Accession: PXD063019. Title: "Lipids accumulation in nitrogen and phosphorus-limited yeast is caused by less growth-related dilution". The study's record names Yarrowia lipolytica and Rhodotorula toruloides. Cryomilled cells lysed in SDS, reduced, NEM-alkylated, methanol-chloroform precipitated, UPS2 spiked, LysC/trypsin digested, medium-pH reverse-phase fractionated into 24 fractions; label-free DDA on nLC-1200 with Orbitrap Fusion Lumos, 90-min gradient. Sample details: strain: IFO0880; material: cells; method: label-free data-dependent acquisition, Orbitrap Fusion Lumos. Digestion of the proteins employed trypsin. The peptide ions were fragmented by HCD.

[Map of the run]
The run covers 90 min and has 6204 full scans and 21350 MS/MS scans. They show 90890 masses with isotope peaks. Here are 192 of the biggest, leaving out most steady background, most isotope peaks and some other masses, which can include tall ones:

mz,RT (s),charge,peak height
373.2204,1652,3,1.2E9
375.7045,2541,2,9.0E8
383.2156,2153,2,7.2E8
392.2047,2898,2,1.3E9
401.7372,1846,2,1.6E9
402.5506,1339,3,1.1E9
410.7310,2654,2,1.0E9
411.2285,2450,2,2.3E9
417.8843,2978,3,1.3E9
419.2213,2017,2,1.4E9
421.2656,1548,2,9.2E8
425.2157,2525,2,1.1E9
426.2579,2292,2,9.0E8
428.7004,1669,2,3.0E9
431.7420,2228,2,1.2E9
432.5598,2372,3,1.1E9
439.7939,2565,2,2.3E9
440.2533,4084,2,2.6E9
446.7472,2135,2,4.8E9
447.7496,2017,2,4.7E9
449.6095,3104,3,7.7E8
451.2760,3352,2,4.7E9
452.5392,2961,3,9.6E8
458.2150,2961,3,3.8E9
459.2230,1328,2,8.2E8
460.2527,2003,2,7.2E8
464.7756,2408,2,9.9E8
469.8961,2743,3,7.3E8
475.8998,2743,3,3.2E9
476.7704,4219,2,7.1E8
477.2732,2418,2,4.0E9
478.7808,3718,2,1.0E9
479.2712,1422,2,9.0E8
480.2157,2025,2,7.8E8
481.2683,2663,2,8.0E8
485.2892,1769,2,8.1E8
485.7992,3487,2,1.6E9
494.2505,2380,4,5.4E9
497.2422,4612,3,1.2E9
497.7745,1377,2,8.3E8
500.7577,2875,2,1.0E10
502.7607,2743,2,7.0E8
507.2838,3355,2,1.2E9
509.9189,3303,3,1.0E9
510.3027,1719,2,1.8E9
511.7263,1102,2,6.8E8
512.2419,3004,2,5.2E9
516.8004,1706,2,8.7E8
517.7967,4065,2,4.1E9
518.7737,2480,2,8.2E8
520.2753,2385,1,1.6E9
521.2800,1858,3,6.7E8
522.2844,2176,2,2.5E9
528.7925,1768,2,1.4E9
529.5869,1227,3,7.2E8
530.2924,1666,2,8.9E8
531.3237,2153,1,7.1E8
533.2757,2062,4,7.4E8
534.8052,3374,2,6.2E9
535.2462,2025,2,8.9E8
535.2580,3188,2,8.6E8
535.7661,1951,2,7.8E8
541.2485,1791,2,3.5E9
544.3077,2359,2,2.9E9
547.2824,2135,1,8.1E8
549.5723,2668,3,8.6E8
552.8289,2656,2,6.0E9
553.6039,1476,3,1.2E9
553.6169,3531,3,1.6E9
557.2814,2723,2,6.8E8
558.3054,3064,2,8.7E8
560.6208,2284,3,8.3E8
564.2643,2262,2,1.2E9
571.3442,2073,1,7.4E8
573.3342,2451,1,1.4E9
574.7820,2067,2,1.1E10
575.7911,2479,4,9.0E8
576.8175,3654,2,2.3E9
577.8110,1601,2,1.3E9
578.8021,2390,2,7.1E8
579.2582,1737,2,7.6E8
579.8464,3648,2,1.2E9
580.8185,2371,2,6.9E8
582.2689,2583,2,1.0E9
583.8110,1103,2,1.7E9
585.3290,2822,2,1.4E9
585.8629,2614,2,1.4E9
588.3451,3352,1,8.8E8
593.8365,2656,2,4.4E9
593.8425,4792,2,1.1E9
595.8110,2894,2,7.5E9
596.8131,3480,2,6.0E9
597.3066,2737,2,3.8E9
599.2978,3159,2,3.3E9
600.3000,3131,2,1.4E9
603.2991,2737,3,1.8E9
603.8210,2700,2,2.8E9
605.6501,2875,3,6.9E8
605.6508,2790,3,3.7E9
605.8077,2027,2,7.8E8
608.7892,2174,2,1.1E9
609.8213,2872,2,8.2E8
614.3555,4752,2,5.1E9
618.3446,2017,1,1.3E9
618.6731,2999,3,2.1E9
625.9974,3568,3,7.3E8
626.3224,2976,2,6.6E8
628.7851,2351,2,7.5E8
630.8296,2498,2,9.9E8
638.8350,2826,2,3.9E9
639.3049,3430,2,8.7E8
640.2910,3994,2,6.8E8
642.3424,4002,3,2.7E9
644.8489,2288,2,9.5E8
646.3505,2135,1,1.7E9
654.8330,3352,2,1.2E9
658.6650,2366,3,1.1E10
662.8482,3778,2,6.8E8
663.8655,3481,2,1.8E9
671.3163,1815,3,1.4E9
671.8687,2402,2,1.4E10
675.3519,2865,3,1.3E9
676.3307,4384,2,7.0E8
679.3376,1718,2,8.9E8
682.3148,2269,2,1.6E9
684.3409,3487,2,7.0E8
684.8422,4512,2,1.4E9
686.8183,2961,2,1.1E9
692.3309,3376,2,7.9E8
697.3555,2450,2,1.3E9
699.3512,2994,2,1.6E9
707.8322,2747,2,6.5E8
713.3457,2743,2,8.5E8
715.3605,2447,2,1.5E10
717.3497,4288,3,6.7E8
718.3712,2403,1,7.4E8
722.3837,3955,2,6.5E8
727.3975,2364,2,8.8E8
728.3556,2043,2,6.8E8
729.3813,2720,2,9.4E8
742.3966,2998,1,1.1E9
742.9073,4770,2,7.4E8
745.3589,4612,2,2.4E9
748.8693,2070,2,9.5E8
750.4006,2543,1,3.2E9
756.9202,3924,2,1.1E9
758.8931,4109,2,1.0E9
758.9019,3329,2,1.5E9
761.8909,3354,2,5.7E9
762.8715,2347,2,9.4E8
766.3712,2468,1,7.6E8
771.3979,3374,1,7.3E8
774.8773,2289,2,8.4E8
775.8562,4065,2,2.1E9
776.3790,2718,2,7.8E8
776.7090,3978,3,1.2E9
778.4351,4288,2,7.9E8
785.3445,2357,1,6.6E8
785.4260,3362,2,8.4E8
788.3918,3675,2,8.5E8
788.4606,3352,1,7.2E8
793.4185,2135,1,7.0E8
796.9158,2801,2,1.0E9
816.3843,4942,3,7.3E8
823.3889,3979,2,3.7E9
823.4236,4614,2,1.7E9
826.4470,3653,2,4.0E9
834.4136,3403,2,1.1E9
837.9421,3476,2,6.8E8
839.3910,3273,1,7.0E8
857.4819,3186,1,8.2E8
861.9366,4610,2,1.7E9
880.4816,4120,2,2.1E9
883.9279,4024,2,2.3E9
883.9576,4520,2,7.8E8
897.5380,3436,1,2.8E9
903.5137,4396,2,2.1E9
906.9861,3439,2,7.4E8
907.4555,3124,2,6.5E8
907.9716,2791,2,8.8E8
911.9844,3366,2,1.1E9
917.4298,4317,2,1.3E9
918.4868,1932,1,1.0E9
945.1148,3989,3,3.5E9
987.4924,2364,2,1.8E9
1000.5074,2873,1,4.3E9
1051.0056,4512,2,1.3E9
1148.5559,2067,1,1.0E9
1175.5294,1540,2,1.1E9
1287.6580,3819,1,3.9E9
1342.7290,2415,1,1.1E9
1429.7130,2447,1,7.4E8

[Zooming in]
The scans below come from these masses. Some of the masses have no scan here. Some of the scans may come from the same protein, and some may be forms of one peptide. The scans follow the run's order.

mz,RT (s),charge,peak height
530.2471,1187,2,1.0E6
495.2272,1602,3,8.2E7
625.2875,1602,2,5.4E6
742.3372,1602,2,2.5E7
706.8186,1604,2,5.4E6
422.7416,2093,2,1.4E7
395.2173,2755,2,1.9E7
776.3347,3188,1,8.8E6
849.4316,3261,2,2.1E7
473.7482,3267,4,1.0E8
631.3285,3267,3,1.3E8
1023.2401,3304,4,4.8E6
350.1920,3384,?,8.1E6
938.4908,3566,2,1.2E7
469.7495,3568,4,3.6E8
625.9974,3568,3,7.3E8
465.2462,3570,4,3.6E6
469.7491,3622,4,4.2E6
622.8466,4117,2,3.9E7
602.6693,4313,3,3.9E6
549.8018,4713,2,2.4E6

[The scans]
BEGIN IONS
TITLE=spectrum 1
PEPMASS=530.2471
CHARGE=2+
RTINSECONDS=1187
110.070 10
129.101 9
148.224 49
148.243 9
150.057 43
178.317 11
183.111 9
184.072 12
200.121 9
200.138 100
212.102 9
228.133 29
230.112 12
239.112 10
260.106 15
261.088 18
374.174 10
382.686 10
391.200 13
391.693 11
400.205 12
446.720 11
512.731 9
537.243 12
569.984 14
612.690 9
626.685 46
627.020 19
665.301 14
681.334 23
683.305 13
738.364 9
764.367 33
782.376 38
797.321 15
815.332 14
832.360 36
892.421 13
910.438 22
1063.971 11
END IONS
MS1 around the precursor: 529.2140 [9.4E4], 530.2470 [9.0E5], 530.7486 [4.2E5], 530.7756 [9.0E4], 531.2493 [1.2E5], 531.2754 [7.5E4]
Plausible peptides: {"NISHTQTQM": "very strong"}
Source protein: Mini-chromosome maintenance complex-binding protein (Rt10032_c16g5595, A0A511KMH3)
Annotated peaks: 200.14 (a2) | 150.06 (y1) | 782.38 (b7) | 832.36 (y7) | 764.37 (b7-H2O) | 228.13 (b2) | 681.33 (b6) | 910.44 (b8) | 261.09 (y2-NH3) | 260.11 (y2-H2O) | 815.33 (y7-NH3) | 892.42 (b8-H2O) | 230.11 (int TQ) | 391.69 (b7++) | 446.72 (b8-H2O++) | 382.69 (b7-H2O++) | 239.11 (int HT) | 110.07 (immonium H) | 212.10 (int TQ-H2O)

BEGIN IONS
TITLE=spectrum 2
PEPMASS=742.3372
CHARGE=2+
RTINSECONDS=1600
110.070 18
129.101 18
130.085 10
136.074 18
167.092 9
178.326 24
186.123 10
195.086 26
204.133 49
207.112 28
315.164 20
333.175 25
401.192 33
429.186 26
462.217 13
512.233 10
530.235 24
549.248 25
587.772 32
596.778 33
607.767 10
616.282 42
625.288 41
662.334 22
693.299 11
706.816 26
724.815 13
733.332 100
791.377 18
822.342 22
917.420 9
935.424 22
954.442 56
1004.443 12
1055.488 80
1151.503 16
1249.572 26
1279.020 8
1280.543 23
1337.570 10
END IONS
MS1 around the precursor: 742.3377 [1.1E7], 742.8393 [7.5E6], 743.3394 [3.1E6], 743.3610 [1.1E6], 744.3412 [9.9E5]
Plausible peptides: {"AYGHTYEISEEGK": "very strong"}
Source protein: tRNA (adenine(58)-N(1))-methyltransferase non-catalytic subunit TRM6 (FGENESH: predicted gene_1.501, A0A0K3C818)
Annotated peaks: 733.33 (prec-H2O++) | 1055.49 (y9) | 954.44 (y8) | 204.13 (y2) | 616.28 (y11-H2O++) | 625.29 (y11++) | 596.78 (y10++) | 401.19 (a4) | 587.77 (y10-H2O++) | 207.11 (a2) | 706.82 (y12++) | 195.09 (int GH) | 429.19 (b4) | 1249.57 (y11) | 333.18 (y3) | 549.25 (y5) | 530.24 (b5) | 1280.54 (b11) | 662.33 (y6) | 822.34 (b7) | 935.42 (b8) | 315.16 (y3-H2O) | 791.38 (y7) | 110.07 (immonium H) | 136.07 (immonium Y) | 129.10 (y1-H2O) | 1151.50 (b10) | 462.22 (y4) | 1004.44 (b9-H2O) | 693.30 (b6) | 186.12 (y2-H2O) | 1337.57 (b12) | 130.09 (y1-NH3) | 167.09 (int GH-CO) | 917.42 (b8-H2O)

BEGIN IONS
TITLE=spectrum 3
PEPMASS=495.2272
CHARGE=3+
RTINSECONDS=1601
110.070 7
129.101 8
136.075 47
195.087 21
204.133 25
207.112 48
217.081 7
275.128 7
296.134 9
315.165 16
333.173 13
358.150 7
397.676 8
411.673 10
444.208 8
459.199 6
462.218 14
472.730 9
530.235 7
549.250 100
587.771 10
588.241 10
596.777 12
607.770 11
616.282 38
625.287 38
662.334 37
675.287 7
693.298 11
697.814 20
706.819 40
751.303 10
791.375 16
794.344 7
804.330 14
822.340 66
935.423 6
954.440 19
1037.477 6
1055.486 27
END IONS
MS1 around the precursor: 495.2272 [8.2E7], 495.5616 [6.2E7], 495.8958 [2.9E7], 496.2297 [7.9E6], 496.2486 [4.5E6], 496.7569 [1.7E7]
Same neutral mass as scan 2, at another charge and at about the same time. Recurring here: that scan's y5, y6, y7, y8, y9, y10++, y11++ and y12++.
Plausible peptides: {"AYGHTYEISEEGK": "very strong"}
Source protein: tRNA (adenine(58)-N(1))-methyltransferase non-catalytic subunit TRM6 (FGENESH: predicted gene_1.501, A0A0K3C818)
Annotated peaks: 549.25 (y5) | 822.34 (b7) | 207.11 (a2) | 136.08 (immonium Y) | 706.82 (y12++) | 616.28 (y11-H2O++) | 625.29 (y11++) | 662.33 (y6) | 1055.49 (y9) | 204.13 (y2) | 195.09 (int GH) | 697.81 (y12-H2O++) | 954.44 (y8) | 315.17 (y3-H2O) | 791.38 (y7) | 804.33 (b7-H2O) | 462.22 (y4) | 333.17 (y3) | 596.78 (y10++) | 693.30 (b6) | 587.77 (y10-H2O++) | 411.67 (b7++) | 296.13 (int GHT) | 129.10 (y1-H2O) | 444.21 (y4-H2O) | 530.24 (b5) | 794.34 (a7) | 110.07 (immonium H) | 217.08 (int SE) | 275.13 (y5++) | 358.15 (int YGH) | 675.29 (b6-H2O) | 935.42 (b8) | 1037.48 (y9-H2O) | 459.20 (int YGHT)

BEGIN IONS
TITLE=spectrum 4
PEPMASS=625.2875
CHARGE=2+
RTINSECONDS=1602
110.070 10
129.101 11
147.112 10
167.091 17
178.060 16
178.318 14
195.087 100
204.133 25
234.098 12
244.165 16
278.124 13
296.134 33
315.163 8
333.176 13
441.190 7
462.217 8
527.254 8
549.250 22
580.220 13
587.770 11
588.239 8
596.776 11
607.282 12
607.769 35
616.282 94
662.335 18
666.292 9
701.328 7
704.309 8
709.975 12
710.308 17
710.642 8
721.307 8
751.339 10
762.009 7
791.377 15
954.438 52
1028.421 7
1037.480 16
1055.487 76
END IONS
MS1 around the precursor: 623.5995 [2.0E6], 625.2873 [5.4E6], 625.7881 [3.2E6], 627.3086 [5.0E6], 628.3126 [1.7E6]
Compared with scan 3, the neutral mass is about 234.10 Da lighter. The two peak together, so the shorter may have broken off the longer in the ion source. Shared peaks include that scan's y3, y4, y5, y6, y7, y8, y9 and y10++. Moved by the same mass: scan 3's b5 to 296.13 (b3 here), b7 to 588.24 (b5 here), b8 to 701.33 (b6 here).
Plausible peptides: {"GHTYEISEEGK": "very strong"}
Source protein: tRNA (adenine(58)-N(1))-methyltransferase non-catalytic subunit TRM6 (FGENESH: predicted gene_1.501, A0A0K3C818)
Annotated peaks: 195.09 (b2) | 616.28 (prec-H2O++) | 1055.49 (y9) | 954.44 (y8) | 296.13 (b3) | 204.13 (y2) | 549.25 (y5) | 662.34 (y6) | 167.09 (a2) | 1037.48 (y9-H2O) | 791.38 (y7) | 333.18 (y3) | 278.12 (b3-H2O) | 587.77 (y10-H2O++) | 596.78 (y10++) | 129.10 (y1-H2O) | 147.11 (y1) | 110.07 (immonium H) | 588.24 (b5) | 315.16 (y3-H2O) | 462.22 (y4) | 1028.42 (b9-H2O) | 701.33 (b6) | 441.19 (b4-H2O)

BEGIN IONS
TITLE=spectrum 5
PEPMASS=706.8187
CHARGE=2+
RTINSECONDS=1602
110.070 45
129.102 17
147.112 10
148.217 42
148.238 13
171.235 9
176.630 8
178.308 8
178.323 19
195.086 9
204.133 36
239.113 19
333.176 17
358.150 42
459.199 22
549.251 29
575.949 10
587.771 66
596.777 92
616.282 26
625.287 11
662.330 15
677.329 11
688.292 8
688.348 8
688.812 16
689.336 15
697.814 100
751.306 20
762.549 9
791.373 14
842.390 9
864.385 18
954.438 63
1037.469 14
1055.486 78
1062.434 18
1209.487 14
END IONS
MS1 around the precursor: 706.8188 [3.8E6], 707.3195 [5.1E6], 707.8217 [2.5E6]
Against scan 3, the neutral mass is about 71.04 Da lighter. The two peak together, so the shorter may have broken off the longer in the ion source. Recurring here: scan 3's y3, y5, y6, y7, y8, y9, y10++ and y11++. Shifted by that mass: scan 3's b5 to 459.20 (b4 here), b7 to 751.31 (b6 here), b8 to 864.39 (b7 here).
Plausible peptides: {"YGHTYEISEEGK": "very strong"}
Source protein: tRNA (adenine(58)-N(1))-methyltransferase non-catalytic subunit TRM6 (FGENESH: predicted gene_1.501, A0A0K3C818)
Annotated peaks: 697.81 (prec-H2O++) | 596.78 (y10++) | 1055.49 (y9) | 587.77 (y10-H2O++) | 954.44 (y8) | 110.07 (immonium H) | 358.15 (b3) | 204.13 (y2) | 549.25 (y5) | 616.28 (y11-H2O++) | 459.20 (b4) | 751.31 (b6) | 239.11 (int HT) | 864.39 (b7) | 333.18 (y3) | 129.10 (y1-H2O) | 662.33 (y6) | 1037.47 (y9-H2O) | 791.37 (y7) | 625.29 (y11++) | 147.11 (y1) | 195.09 (int GH)

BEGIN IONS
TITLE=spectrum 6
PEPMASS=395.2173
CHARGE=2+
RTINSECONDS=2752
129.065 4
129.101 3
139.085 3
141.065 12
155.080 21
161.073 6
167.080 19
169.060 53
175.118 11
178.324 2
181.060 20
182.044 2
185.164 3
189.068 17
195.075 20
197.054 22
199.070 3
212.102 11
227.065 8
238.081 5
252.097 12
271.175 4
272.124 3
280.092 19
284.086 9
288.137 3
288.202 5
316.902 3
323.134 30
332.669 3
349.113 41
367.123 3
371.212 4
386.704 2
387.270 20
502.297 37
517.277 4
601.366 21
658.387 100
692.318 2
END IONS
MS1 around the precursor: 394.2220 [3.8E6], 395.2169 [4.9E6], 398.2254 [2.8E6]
Plausible peptides: {"MGVDVLR": "very strong"}
Source protein: Glutathione hydrolase (FGENESH: predicted gene_11.133, A0A0K3CRJ7)
Annotated peaks: 658.39 (y6) | 502.30 (y4) | 601.37 (y5) | 387.27 (y3) | 189.07 (b2) | 175.12 (y1) | 161.07 (a2) | 288.20 (y2) | 271.18 (y2-NH3) | 288.14 (b3) | 272.12 (int GVD) | 386.70 (prec-NH3++)

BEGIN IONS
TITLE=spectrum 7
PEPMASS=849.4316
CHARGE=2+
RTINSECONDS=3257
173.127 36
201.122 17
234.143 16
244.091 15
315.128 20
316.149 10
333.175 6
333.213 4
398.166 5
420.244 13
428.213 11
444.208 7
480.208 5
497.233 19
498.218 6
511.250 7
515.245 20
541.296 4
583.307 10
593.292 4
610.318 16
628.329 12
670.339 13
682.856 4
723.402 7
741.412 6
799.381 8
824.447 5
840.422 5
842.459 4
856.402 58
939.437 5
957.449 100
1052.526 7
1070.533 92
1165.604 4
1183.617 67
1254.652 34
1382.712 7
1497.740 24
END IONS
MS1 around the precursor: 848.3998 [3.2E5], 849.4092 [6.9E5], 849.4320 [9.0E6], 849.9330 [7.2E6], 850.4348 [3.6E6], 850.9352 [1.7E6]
Plausible peptides: {"TVDQALLTGESYSVSK": "very strong"}
Source protein: Calcium-transporting ATPase (AAT19DRAFT_15156, A0A2T0A6F2)
Annotated peaks: 957.45 (y9) | 1070.53 (y10) | 1183.62 (y11) | 856.40 (y8) | 173.13 (a2) | 1254.65 (y12) | 1497.74 (y14) | 515.25 (b5) | 315.13 (int DQA) | 497.23 (b5-H2O) | 201.12 (b2) | 610.32 (b6-H2O) | 234.14 (y2) | 244.09 (int DQ) | 420.24 (y4) | 670.34 (y6) | 628.33 (b6) | 428.21 (int DQAL) | 583.31 (y5) | 316.15 (b3) | 799.38 (y7) | 723.40 (b7-H2O) | 1052.53 (y10-H2O) | 444.21 (b4) | 1382.71 (y13) | 498.22 (b5-NH3) | 741.41 (b7) | 840.42 (prec-H2O++) | 939.44 (y9-H2O) | 824.45 (b8-H2O) | 333.21 (y3) | 1165.60 (y11-H2O) | 682.86 (y13-H2O++) | 842.46 (b8)

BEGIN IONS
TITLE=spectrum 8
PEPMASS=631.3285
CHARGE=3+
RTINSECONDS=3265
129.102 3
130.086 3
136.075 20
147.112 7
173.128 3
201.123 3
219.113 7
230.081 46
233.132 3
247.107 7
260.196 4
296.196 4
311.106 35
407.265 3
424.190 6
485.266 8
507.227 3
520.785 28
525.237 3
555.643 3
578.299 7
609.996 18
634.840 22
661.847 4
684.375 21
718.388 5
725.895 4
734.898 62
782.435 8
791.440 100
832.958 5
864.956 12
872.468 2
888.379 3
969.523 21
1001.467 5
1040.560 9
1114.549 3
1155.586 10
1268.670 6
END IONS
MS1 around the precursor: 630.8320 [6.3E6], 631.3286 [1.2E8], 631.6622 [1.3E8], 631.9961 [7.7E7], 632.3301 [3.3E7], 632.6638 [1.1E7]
Plausible peptides: {"YM[Oxidation]ITVIDAPGHRDFIK": "very strong"}
Source protein: Elongation factor 1-alpha (AAT19DRAFT_12693, A0A2T0AH02)
Annotated peaks: 791.44 (y14++) | 734.90 (y13++) | 311.11 (b2) | 520.79 (y9++) | 634.84 (y11++) | 684.38 (y12++) | 969.52 (y8) | 136.08 (immonium Y) | 610.00 (prec-CH4SO+++) | 864.96 (y15++) | 1155.59 (y10) | 1040.56 (y9) | 485.27 (y8++) | 782.44 (y14-H2O++) | 578.30 (y10++) | 147.11 (y1) | 247.11 (b2-CH4SO) | 424.19 (b3) | 1268.67 (y11) | 832.96 (y15-CH4SO++) | 725.90 (y13-H2O++) | 260.20 (y2) | 407.27 (y3) | 129.10 (y1-H2O) | 201.12 (int TV) | 130.09 (y1-NH3) | 525.24 (b4) | 173.13 (int TV-CO) | 507.23 (b4-H2O) | 872.47 (y7)

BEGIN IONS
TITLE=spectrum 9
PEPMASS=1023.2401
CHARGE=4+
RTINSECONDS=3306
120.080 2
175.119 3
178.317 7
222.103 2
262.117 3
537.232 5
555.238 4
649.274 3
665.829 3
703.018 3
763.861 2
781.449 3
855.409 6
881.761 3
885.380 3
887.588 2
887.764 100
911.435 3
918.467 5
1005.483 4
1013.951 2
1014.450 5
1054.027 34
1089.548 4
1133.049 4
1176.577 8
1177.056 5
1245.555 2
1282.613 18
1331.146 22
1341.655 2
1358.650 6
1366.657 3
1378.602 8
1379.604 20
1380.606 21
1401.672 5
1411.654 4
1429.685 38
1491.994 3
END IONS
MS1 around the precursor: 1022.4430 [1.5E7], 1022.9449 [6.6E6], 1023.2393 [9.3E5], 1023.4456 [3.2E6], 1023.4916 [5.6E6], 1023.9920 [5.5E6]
Plausible peptides: {"ESTDTDERTPLLAPPDSSAPSSPTGSTATLSPSASRPSYR": "strong"}
Source protein: Glutathione hydrolase (FGENESH: predicted gene_11.133, A0A0K3CRJ7)
Annotated peaks: 887.76 (y27+++) | 1429.69 (b13) | 1054.03 (y21++) | 1331.15 (y27++) | 1282.61 (y26++) | 1176.58 (y24++) | 1358.65 (b12) | 855.41 (y26+++) | 918.47 (y18++) | 1089.55 (y22++) | 1133.05 (y23++) | 555.24 (int PPDSSA) | 1411.65 (b13-H2O) | 1005.48 (y20++) | 703.02 (y21+++) | 1366.66 (y28++) | 911.44 (y28+++) | 175.12 (y1) | 1245.56 (b11) | 763.86 (b14++)

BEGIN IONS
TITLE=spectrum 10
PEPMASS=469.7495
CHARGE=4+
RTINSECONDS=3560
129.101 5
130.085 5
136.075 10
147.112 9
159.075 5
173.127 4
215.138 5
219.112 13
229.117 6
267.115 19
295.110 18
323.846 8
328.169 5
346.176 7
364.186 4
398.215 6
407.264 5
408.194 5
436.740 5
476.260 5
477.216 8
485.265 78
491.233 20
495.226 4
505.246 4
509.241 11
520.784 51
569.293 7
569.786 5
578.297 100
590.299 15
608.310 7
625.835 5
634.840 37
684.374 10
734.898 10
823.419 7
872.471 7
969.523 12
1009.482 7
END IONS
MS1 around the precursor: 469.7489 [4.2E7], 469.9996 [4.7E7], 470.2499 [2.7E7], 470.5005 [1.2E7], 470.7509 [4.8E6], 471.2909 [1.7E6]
Relative to scan 8, the neutral mass is about 15.99 Da lighter. The peaks in common include scan 8's y7, y8, y8++, y9++, y10++, y11++, y12++ and y13++. Shifted by that mass: that scan's b2 to 295.11, b3 to 408.19, b4 to 509.24.
Plausible peptides: {"YMITVIDAPGHRDFIK": "very strong"}
Source protein: Elongation factor 1-alpha (AAT19DRAFT_12693, A0A2T0AH02)
Annotated peaks: 578.30 (y10++) | 485.27 (y8++) | 520.78 (y9++) | 634.84 (y11++) | 491.23 (b4-H2O) | 267.12 (a2) | 295.11 (b2) | 590.30 (b5-H2O) | 969.52 (y8) | 509.24 (b4) | 136.08 (immonium Y) | 734.90 (y13++) | 684.37 (y12++) | 147.11 (y1) | 323.85 (y8+++) | 346.18 (int MIT) | 608.31 (b5) | 872.47 (y7) | 569.29 (y10-H2O++) | 229.12 (int ID) | 476.26 (y8-H2O++) | 130.09 (y1-NH3) | 129.10 (y1-H2O) | 328.17 (int MIT-H2O) | 408.19 (b3) | 436.74 (y7++) | 407.26 (y3) | 569.79 (y10-NH3++) | 625.84 (y11-H2O++) | 215.14 (int IT)

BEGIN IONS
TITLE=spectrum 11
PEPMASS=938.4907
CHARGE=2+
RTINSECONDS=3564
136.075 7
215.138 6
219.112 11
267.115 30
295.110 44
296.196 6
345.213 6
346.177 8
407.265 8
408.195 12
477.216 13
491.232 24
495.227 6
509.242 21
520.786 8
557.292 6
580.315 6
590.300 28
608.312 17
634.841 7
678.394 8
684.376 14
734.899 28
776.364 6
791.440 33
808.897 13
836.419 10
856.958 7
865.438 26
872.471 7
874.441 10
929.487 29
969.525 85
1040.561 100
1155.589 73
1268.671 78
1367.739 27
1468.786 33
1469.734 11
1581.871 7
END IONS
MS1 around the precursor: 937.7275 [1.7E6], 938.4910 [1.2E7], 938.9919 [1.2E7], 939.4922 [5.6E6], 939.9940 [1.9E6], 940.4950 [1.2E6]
The same neutral mass as scan 10, at another charge and at about the same time. Shared peaks include scan 10's b5, y3, y7, y8, y9++, y11++, y12++ and y13++.
Plausible peptides: {"YMITVIDAPGHRDFIK": "very strong"}
Source protein: Elongation factor 1-alpha (AAT19DRAFT_12693, A0A2T0AH02)
Annotated peaks: 1040.56 (y9) | 969.53 (y8) | 1268.67 (y11) | 1155.59 (y10) | 295.11 (b2) | 791.44 (y14++) | 1468.79 (y13) | 267.12 (a2) | 929.49 (prec-H2O++) | 590.30 (b5-H2O) | 734.90 (y13++) | 1367.74 (y12) | 865.44 (b15++) | 491.23 (b4-H2O) | 509.24 (b4) | 608.31 (b5) | 684.38 (y12++) | 808.90 (b14++) | 408.20 (b3) | 836.42 (b7) | 346.18 (int MIT) | 407.27 (y3) | 678.39 (y5) | 520.79 (y9++) | 856.96 (y15++) | 1581.87 (y14) | 872.47 (y7) | 634.84 (y11++) | 136.08 (immonium Y) | 215.14 (int IT) | 580.32 (a5)

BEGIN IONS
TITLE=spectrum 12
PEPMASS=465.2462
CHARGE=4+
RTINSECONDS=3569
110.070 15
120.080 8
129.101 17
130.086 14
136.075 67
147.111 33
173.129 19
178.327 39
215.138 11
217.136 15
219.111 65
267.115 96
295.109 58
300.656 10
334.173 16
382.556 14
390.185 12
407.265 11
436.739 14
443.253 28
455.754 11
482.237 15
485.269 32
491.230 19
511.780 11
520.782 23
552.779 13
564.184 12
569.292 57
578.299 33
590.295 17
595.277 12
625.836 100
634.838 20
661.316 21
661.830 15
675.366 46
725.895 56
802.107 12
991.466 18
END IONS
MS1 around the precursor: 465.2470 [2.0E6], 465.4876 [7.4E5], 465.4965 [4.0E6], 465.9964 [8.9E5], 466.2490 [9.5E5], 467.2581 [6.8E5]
Plausible peptides: not identified

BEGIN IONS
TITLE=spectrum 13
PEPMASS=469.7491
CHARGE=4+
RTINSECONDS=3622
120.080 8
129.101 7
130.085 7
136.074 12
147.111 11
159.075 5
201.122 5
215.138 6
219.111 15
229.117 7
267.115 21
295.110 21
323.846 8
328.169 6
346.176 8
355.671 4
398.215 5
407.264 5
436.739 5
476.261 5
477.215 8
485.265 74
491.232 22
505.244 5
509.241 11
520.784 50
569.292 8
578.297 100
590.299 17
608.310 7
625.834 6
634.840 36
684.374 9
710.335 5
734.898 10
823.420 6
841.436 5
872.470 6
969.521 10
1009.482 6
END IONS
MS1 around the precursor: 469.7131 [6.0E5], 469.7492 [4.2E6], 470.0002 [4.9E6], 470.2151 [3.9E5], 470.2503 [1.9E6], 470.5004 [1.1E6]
Same neutral mass as scan 11, at another charge. The peaks in common include scan 11's b5, y3, y7, y8, y9++, y11++, y12++ and y13++.
Plausible peptides: {"YMITVIDAPGHRDFIK": "very strong"}
Source protein: Elongation factor 1-alpha (AAT19DRAFT_12693, A0A2T0AH02)
Annotated peaks: 578.30 (y10++) | 485.27 (y8++) | 520.78 (y9++) | 634.84 (y11++) | 491.23 (b4-H2O) | 295.11 (b2) | 267.12 (a2) | 590.30 (b5-H2O) | 136.07 (immonium Y) | 509.24 (b4) | 147.11 (y1) | 734.90 (y13++) | 969.52 (y8) | 684.37 (y12++) | 346.18 (int MIT) | 323.85 (y8+++) | 569.29 (y10-H2O++) | 120.08 (immonium F) | 608.31 (b5) | 130.09 (y1-NH3) | 229.12 (int ID) | 129.10 (y1-H2O) | 215.14 (int IT) | 872.47 (y7) | 625.83 (y11-H2O++) | 328.17 (int MIT-H2O) | 436.74 (y7++) | 407.26 (y3) | 476.26 (y8-H2O++) | 201.12 (int TV) | 710.34 (int PGHRDF)

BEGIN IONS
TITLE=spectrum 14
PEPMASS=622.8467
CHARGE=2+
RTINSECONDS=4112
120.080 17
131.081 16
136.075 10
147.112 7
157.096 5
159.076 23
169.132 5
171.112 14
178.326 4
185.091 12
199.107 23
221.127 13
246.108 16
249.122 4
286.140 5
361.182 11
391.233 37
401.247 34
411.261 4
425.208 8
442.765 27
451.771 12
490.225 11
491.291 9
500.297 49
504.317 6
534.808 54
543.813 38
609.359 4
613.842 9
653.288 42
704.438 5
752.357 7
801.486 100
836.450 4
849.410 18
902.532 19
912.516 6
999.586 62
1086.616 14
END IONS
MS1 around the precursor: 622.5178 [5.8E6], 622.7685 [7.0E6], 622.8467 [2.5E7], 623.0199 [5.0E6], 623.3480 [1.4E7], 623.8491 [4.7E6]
Plausible peptides: {"SASPTPSLLPFK": "very strong"}
Source protein: 1-acyl-sn-glycerol-3-phosphate acyltransferase (FGENESH: predicted gene_12.322, A0A0K3CSZ1)
Annotated peaks: 801.49 (y7) | 999.59 (y9) | 534.81 (y10-H2O++) | 500.30 (y9++) | 543.81 (y10++) | 391.23 (y3) | 401.25 (y7++) | 442.77 (y8-H2O++) | 159.08 (b2) | 199.11 (int PT) | 902.53 (y8) | 120.08 (immonium F) | 246.11 (b3) | 131.08 (a2) | 1086.62 (y10) | 171.11 (int PT-CO) | 451.77 (y8++) | 185.09 (int SP) | 613.84 (prec-H2O++) | 491.29 (y9-H2O++) | 147.11 (y1) | 504.32 (y4) | 704.44 (y6) | 157.10 (int SP-CO) | 286.14 (int SPT) | 836.45 (b9-H2O) | 609.36 (int PTPSLL) | 411.26 (int PSLL)

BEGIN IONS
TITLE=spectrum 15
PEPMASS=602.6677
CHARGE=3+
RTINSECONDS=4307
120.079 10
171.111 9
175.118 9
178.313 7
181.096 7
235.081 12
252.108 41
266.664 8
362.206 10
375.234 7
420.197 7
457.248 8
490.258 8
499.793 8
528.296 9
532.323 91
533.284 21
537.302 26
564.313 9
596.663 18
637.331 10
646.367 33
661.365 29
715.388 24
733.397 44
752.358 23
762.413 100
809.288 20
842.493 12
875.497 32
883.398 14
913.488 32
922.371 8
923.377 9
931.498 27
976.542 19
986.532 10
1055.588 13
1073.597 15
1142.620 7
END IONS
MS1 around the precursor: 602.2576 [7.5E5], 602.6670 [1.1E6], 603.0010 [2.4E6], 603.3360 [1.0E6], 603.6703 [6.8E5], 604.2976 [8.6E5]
Plausible peptides: {"NHPAIISPTITEPFLR": "very strong"}
Source protein: tRNA (adenine(58)-N(1))-methyltransferase non-catalytic subunit TRM6 (FGENESH: predicted gene_1.501, A0A0K3C818)
Annotated peaks: 762.41 (y6) | 532.32 (y4) | 733.40 (b7) | 252.11 (b2) | 646.37 (b6) | 875.50 (y7) | 913.49 (b9-H2O) | 661.37 (y5) | 931.50 (b9) | 537.30 (y9++) | 715.39 (b7-H2O) | 533.28 (b5) | 976.54 (y8) | 596.66 (prec-H2O+++) | 1073.60 (y9) | 1055.59 (y9-H2O) | 235.08 (b2-NH3) | 120.08 (immonium F) | 175.12 (y1) | 528.30 (y9-H2O++) | 564.31 (b11-H2O++) | 457.25 (b9-H2O++) | 266.66 (y4++) | 420.20 (b4) | 1142.62 (y10-H2O)
Probably mixed in: NHC[Nethylmaleimide]EEALMDFDSLR/3 at m/z 602.26, with 375.23 (y3) | 490.26 (y4) | 637.33 (y5) | 752.36 (y6) | 809.29 (b6) | 883.40 (y7) | 922.37 (b7)

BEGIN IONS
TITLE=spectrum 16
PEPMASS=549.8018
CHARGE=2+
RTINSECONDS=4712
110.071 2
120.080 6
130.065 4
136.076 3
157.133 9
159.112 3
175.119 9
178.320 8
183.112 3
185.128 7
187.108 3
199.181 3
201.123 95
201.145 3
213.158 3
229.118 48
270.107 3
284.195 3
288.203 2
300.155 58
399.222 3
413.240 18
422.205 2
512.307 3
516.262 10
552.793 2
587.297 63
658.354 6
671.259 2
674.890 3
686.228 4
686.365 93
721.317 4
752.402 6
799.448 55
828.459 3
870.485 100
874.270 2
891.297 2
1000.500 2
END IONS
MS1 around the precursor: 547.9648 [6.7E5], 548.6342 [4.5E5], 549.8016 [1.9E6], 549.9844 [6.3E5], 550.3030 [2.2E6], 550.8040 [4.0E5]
Plausible peptides: {"DIALVAC[Nethylmaleimide]IR": "very strong"}
Source protein: a variant or close relative of Mini-chromosome maintenance complex-binding protein (Rt10032_c16g5595, A0A511KMH3)
Annotated peaks: 870.49 (y7) | 201.12 (a2) | 686.37 (y5) | 587.30 (y4) | 300.16 (b3) | 799.45 (y6) | 229.12 (b2) | 413.24 (b4) | 516.26 (y3) | 175.12 (y1) | 157.13 (int IA-CO) | 185.13 (int IA) | 512.31 (b5) | 284.20 (int ALV) | 213.16 (int LV) | 288.20 (y2)

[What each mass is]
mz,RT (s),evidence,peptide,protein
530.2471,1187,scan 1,NISHTQTQM,Mini-chromosome maintenance complex-binding protein (A0A511KMH3)
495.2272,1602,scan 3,AYGHTYEISEEGK,tRNA (adenine(58)-N(1))-methyltransferase non-catalytic subunit TRM6 (A0A0K3C818)
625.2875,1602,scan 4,GHTYEISEEGK,tRNA (adenine(58)-N(1))-methyltransferase non-catalytic subunit TRM6 (A0A0K3C818)
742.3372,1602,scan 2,AYGHTYEISEEGK,tRNA (adenine(58)-N(1))-methyltransferase non-catalytic subunit TRM6 (A0A0K3C818)
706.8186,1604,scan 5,YGHTYEISEEGK,tRNA (adenine(58)-N(1))-methyltransferase non-catalytic subunit TRM6 (A0A0K3C818)
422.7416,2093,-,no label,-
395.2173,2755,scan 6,MGVDVLR,Glutathione hydrolase (A0A0K3CRJ7)
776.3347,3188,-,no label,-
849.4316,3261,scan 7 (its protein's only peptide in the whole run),TVDQALLTGESYSVSK,Calcium-transporting ATPase (A0A2T0A6F2) (rests on one peptide)
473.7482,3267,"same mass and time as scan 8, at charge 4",YM[Oxidation]ITVIDAPGHRDFIK,Elongation factor 1-alpha (A0A2T0AH02)
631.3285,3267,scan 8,YM[Oxidation]ITVIDAPGHRDFIK,Elongation factor 1-alpha (A0A2T0AH02)
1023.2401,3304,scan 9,ESTDTDERTPLLAPPDSSAPSSPTGSTATLSPSASRPSYR,Glutathione hydrolase (A0A0K3CRJ7)
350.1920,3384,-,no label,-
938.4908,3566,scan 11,YMITVIDAPGHRDFIK,Elongation factor 1-alpha (A0A2T0AH02)
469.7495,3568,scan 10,YMITVIDAPGHRDFIK,Elongation factor 1-alpha (A0A2T0AH02)
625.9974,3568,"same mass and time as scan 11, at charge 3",YMITVIDAPGHRDFIK,Elongation factor 1-alpha (A0A2T0AH02)
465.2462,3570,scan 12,no label,-
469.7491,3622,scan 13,YMITVIDAPGHRDFIK,Elongation factor 1-alpha (A0A2T0AH02)
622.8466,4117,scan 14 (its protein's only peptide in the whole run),SASPTPSLLPFK,1-acyl-sn-glycerol-3-phosphate acyltransferase (A0A0K3CSZ1) (rests on one peptide)
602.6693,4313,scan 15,NHPAIISPTITEPFLR,tRNA (adenine(58)-N(1))-methyltransferase non-catalytic subunit TRM6 (A0A0K3C818)
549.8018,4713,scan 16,DIALVAC[Nethylmaleimide]IR,a variant or close relative of Mini-chromosome maintenance complex-binding protein (A0A511KMH3)

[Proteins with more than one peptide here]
- Scans 1 and 16: 2 peptides of Mini-chromosome maintenance complex-binding protein (Rt10032_c16g5595, A0A511KMH3) or of its close relatives.
- Scans 2, 3, 4, 5 and 15: 4 peptides of tRNA (adenine(58)-N(1))-methyltransferase non-catalytic subunit TRM6 (FGENESH: predicted gene_1.501, A0A0K3C818). These scans cover residues 88-100 and 402-417 of its 537 residues.
- Scans 6 and 9: 2 peptides of Glutathione hydrolase (FGENESH: predicted gene_11.133, A0A0K3CRJ7). These scans cover residues 8-47 and 175-181 of its 729 residues.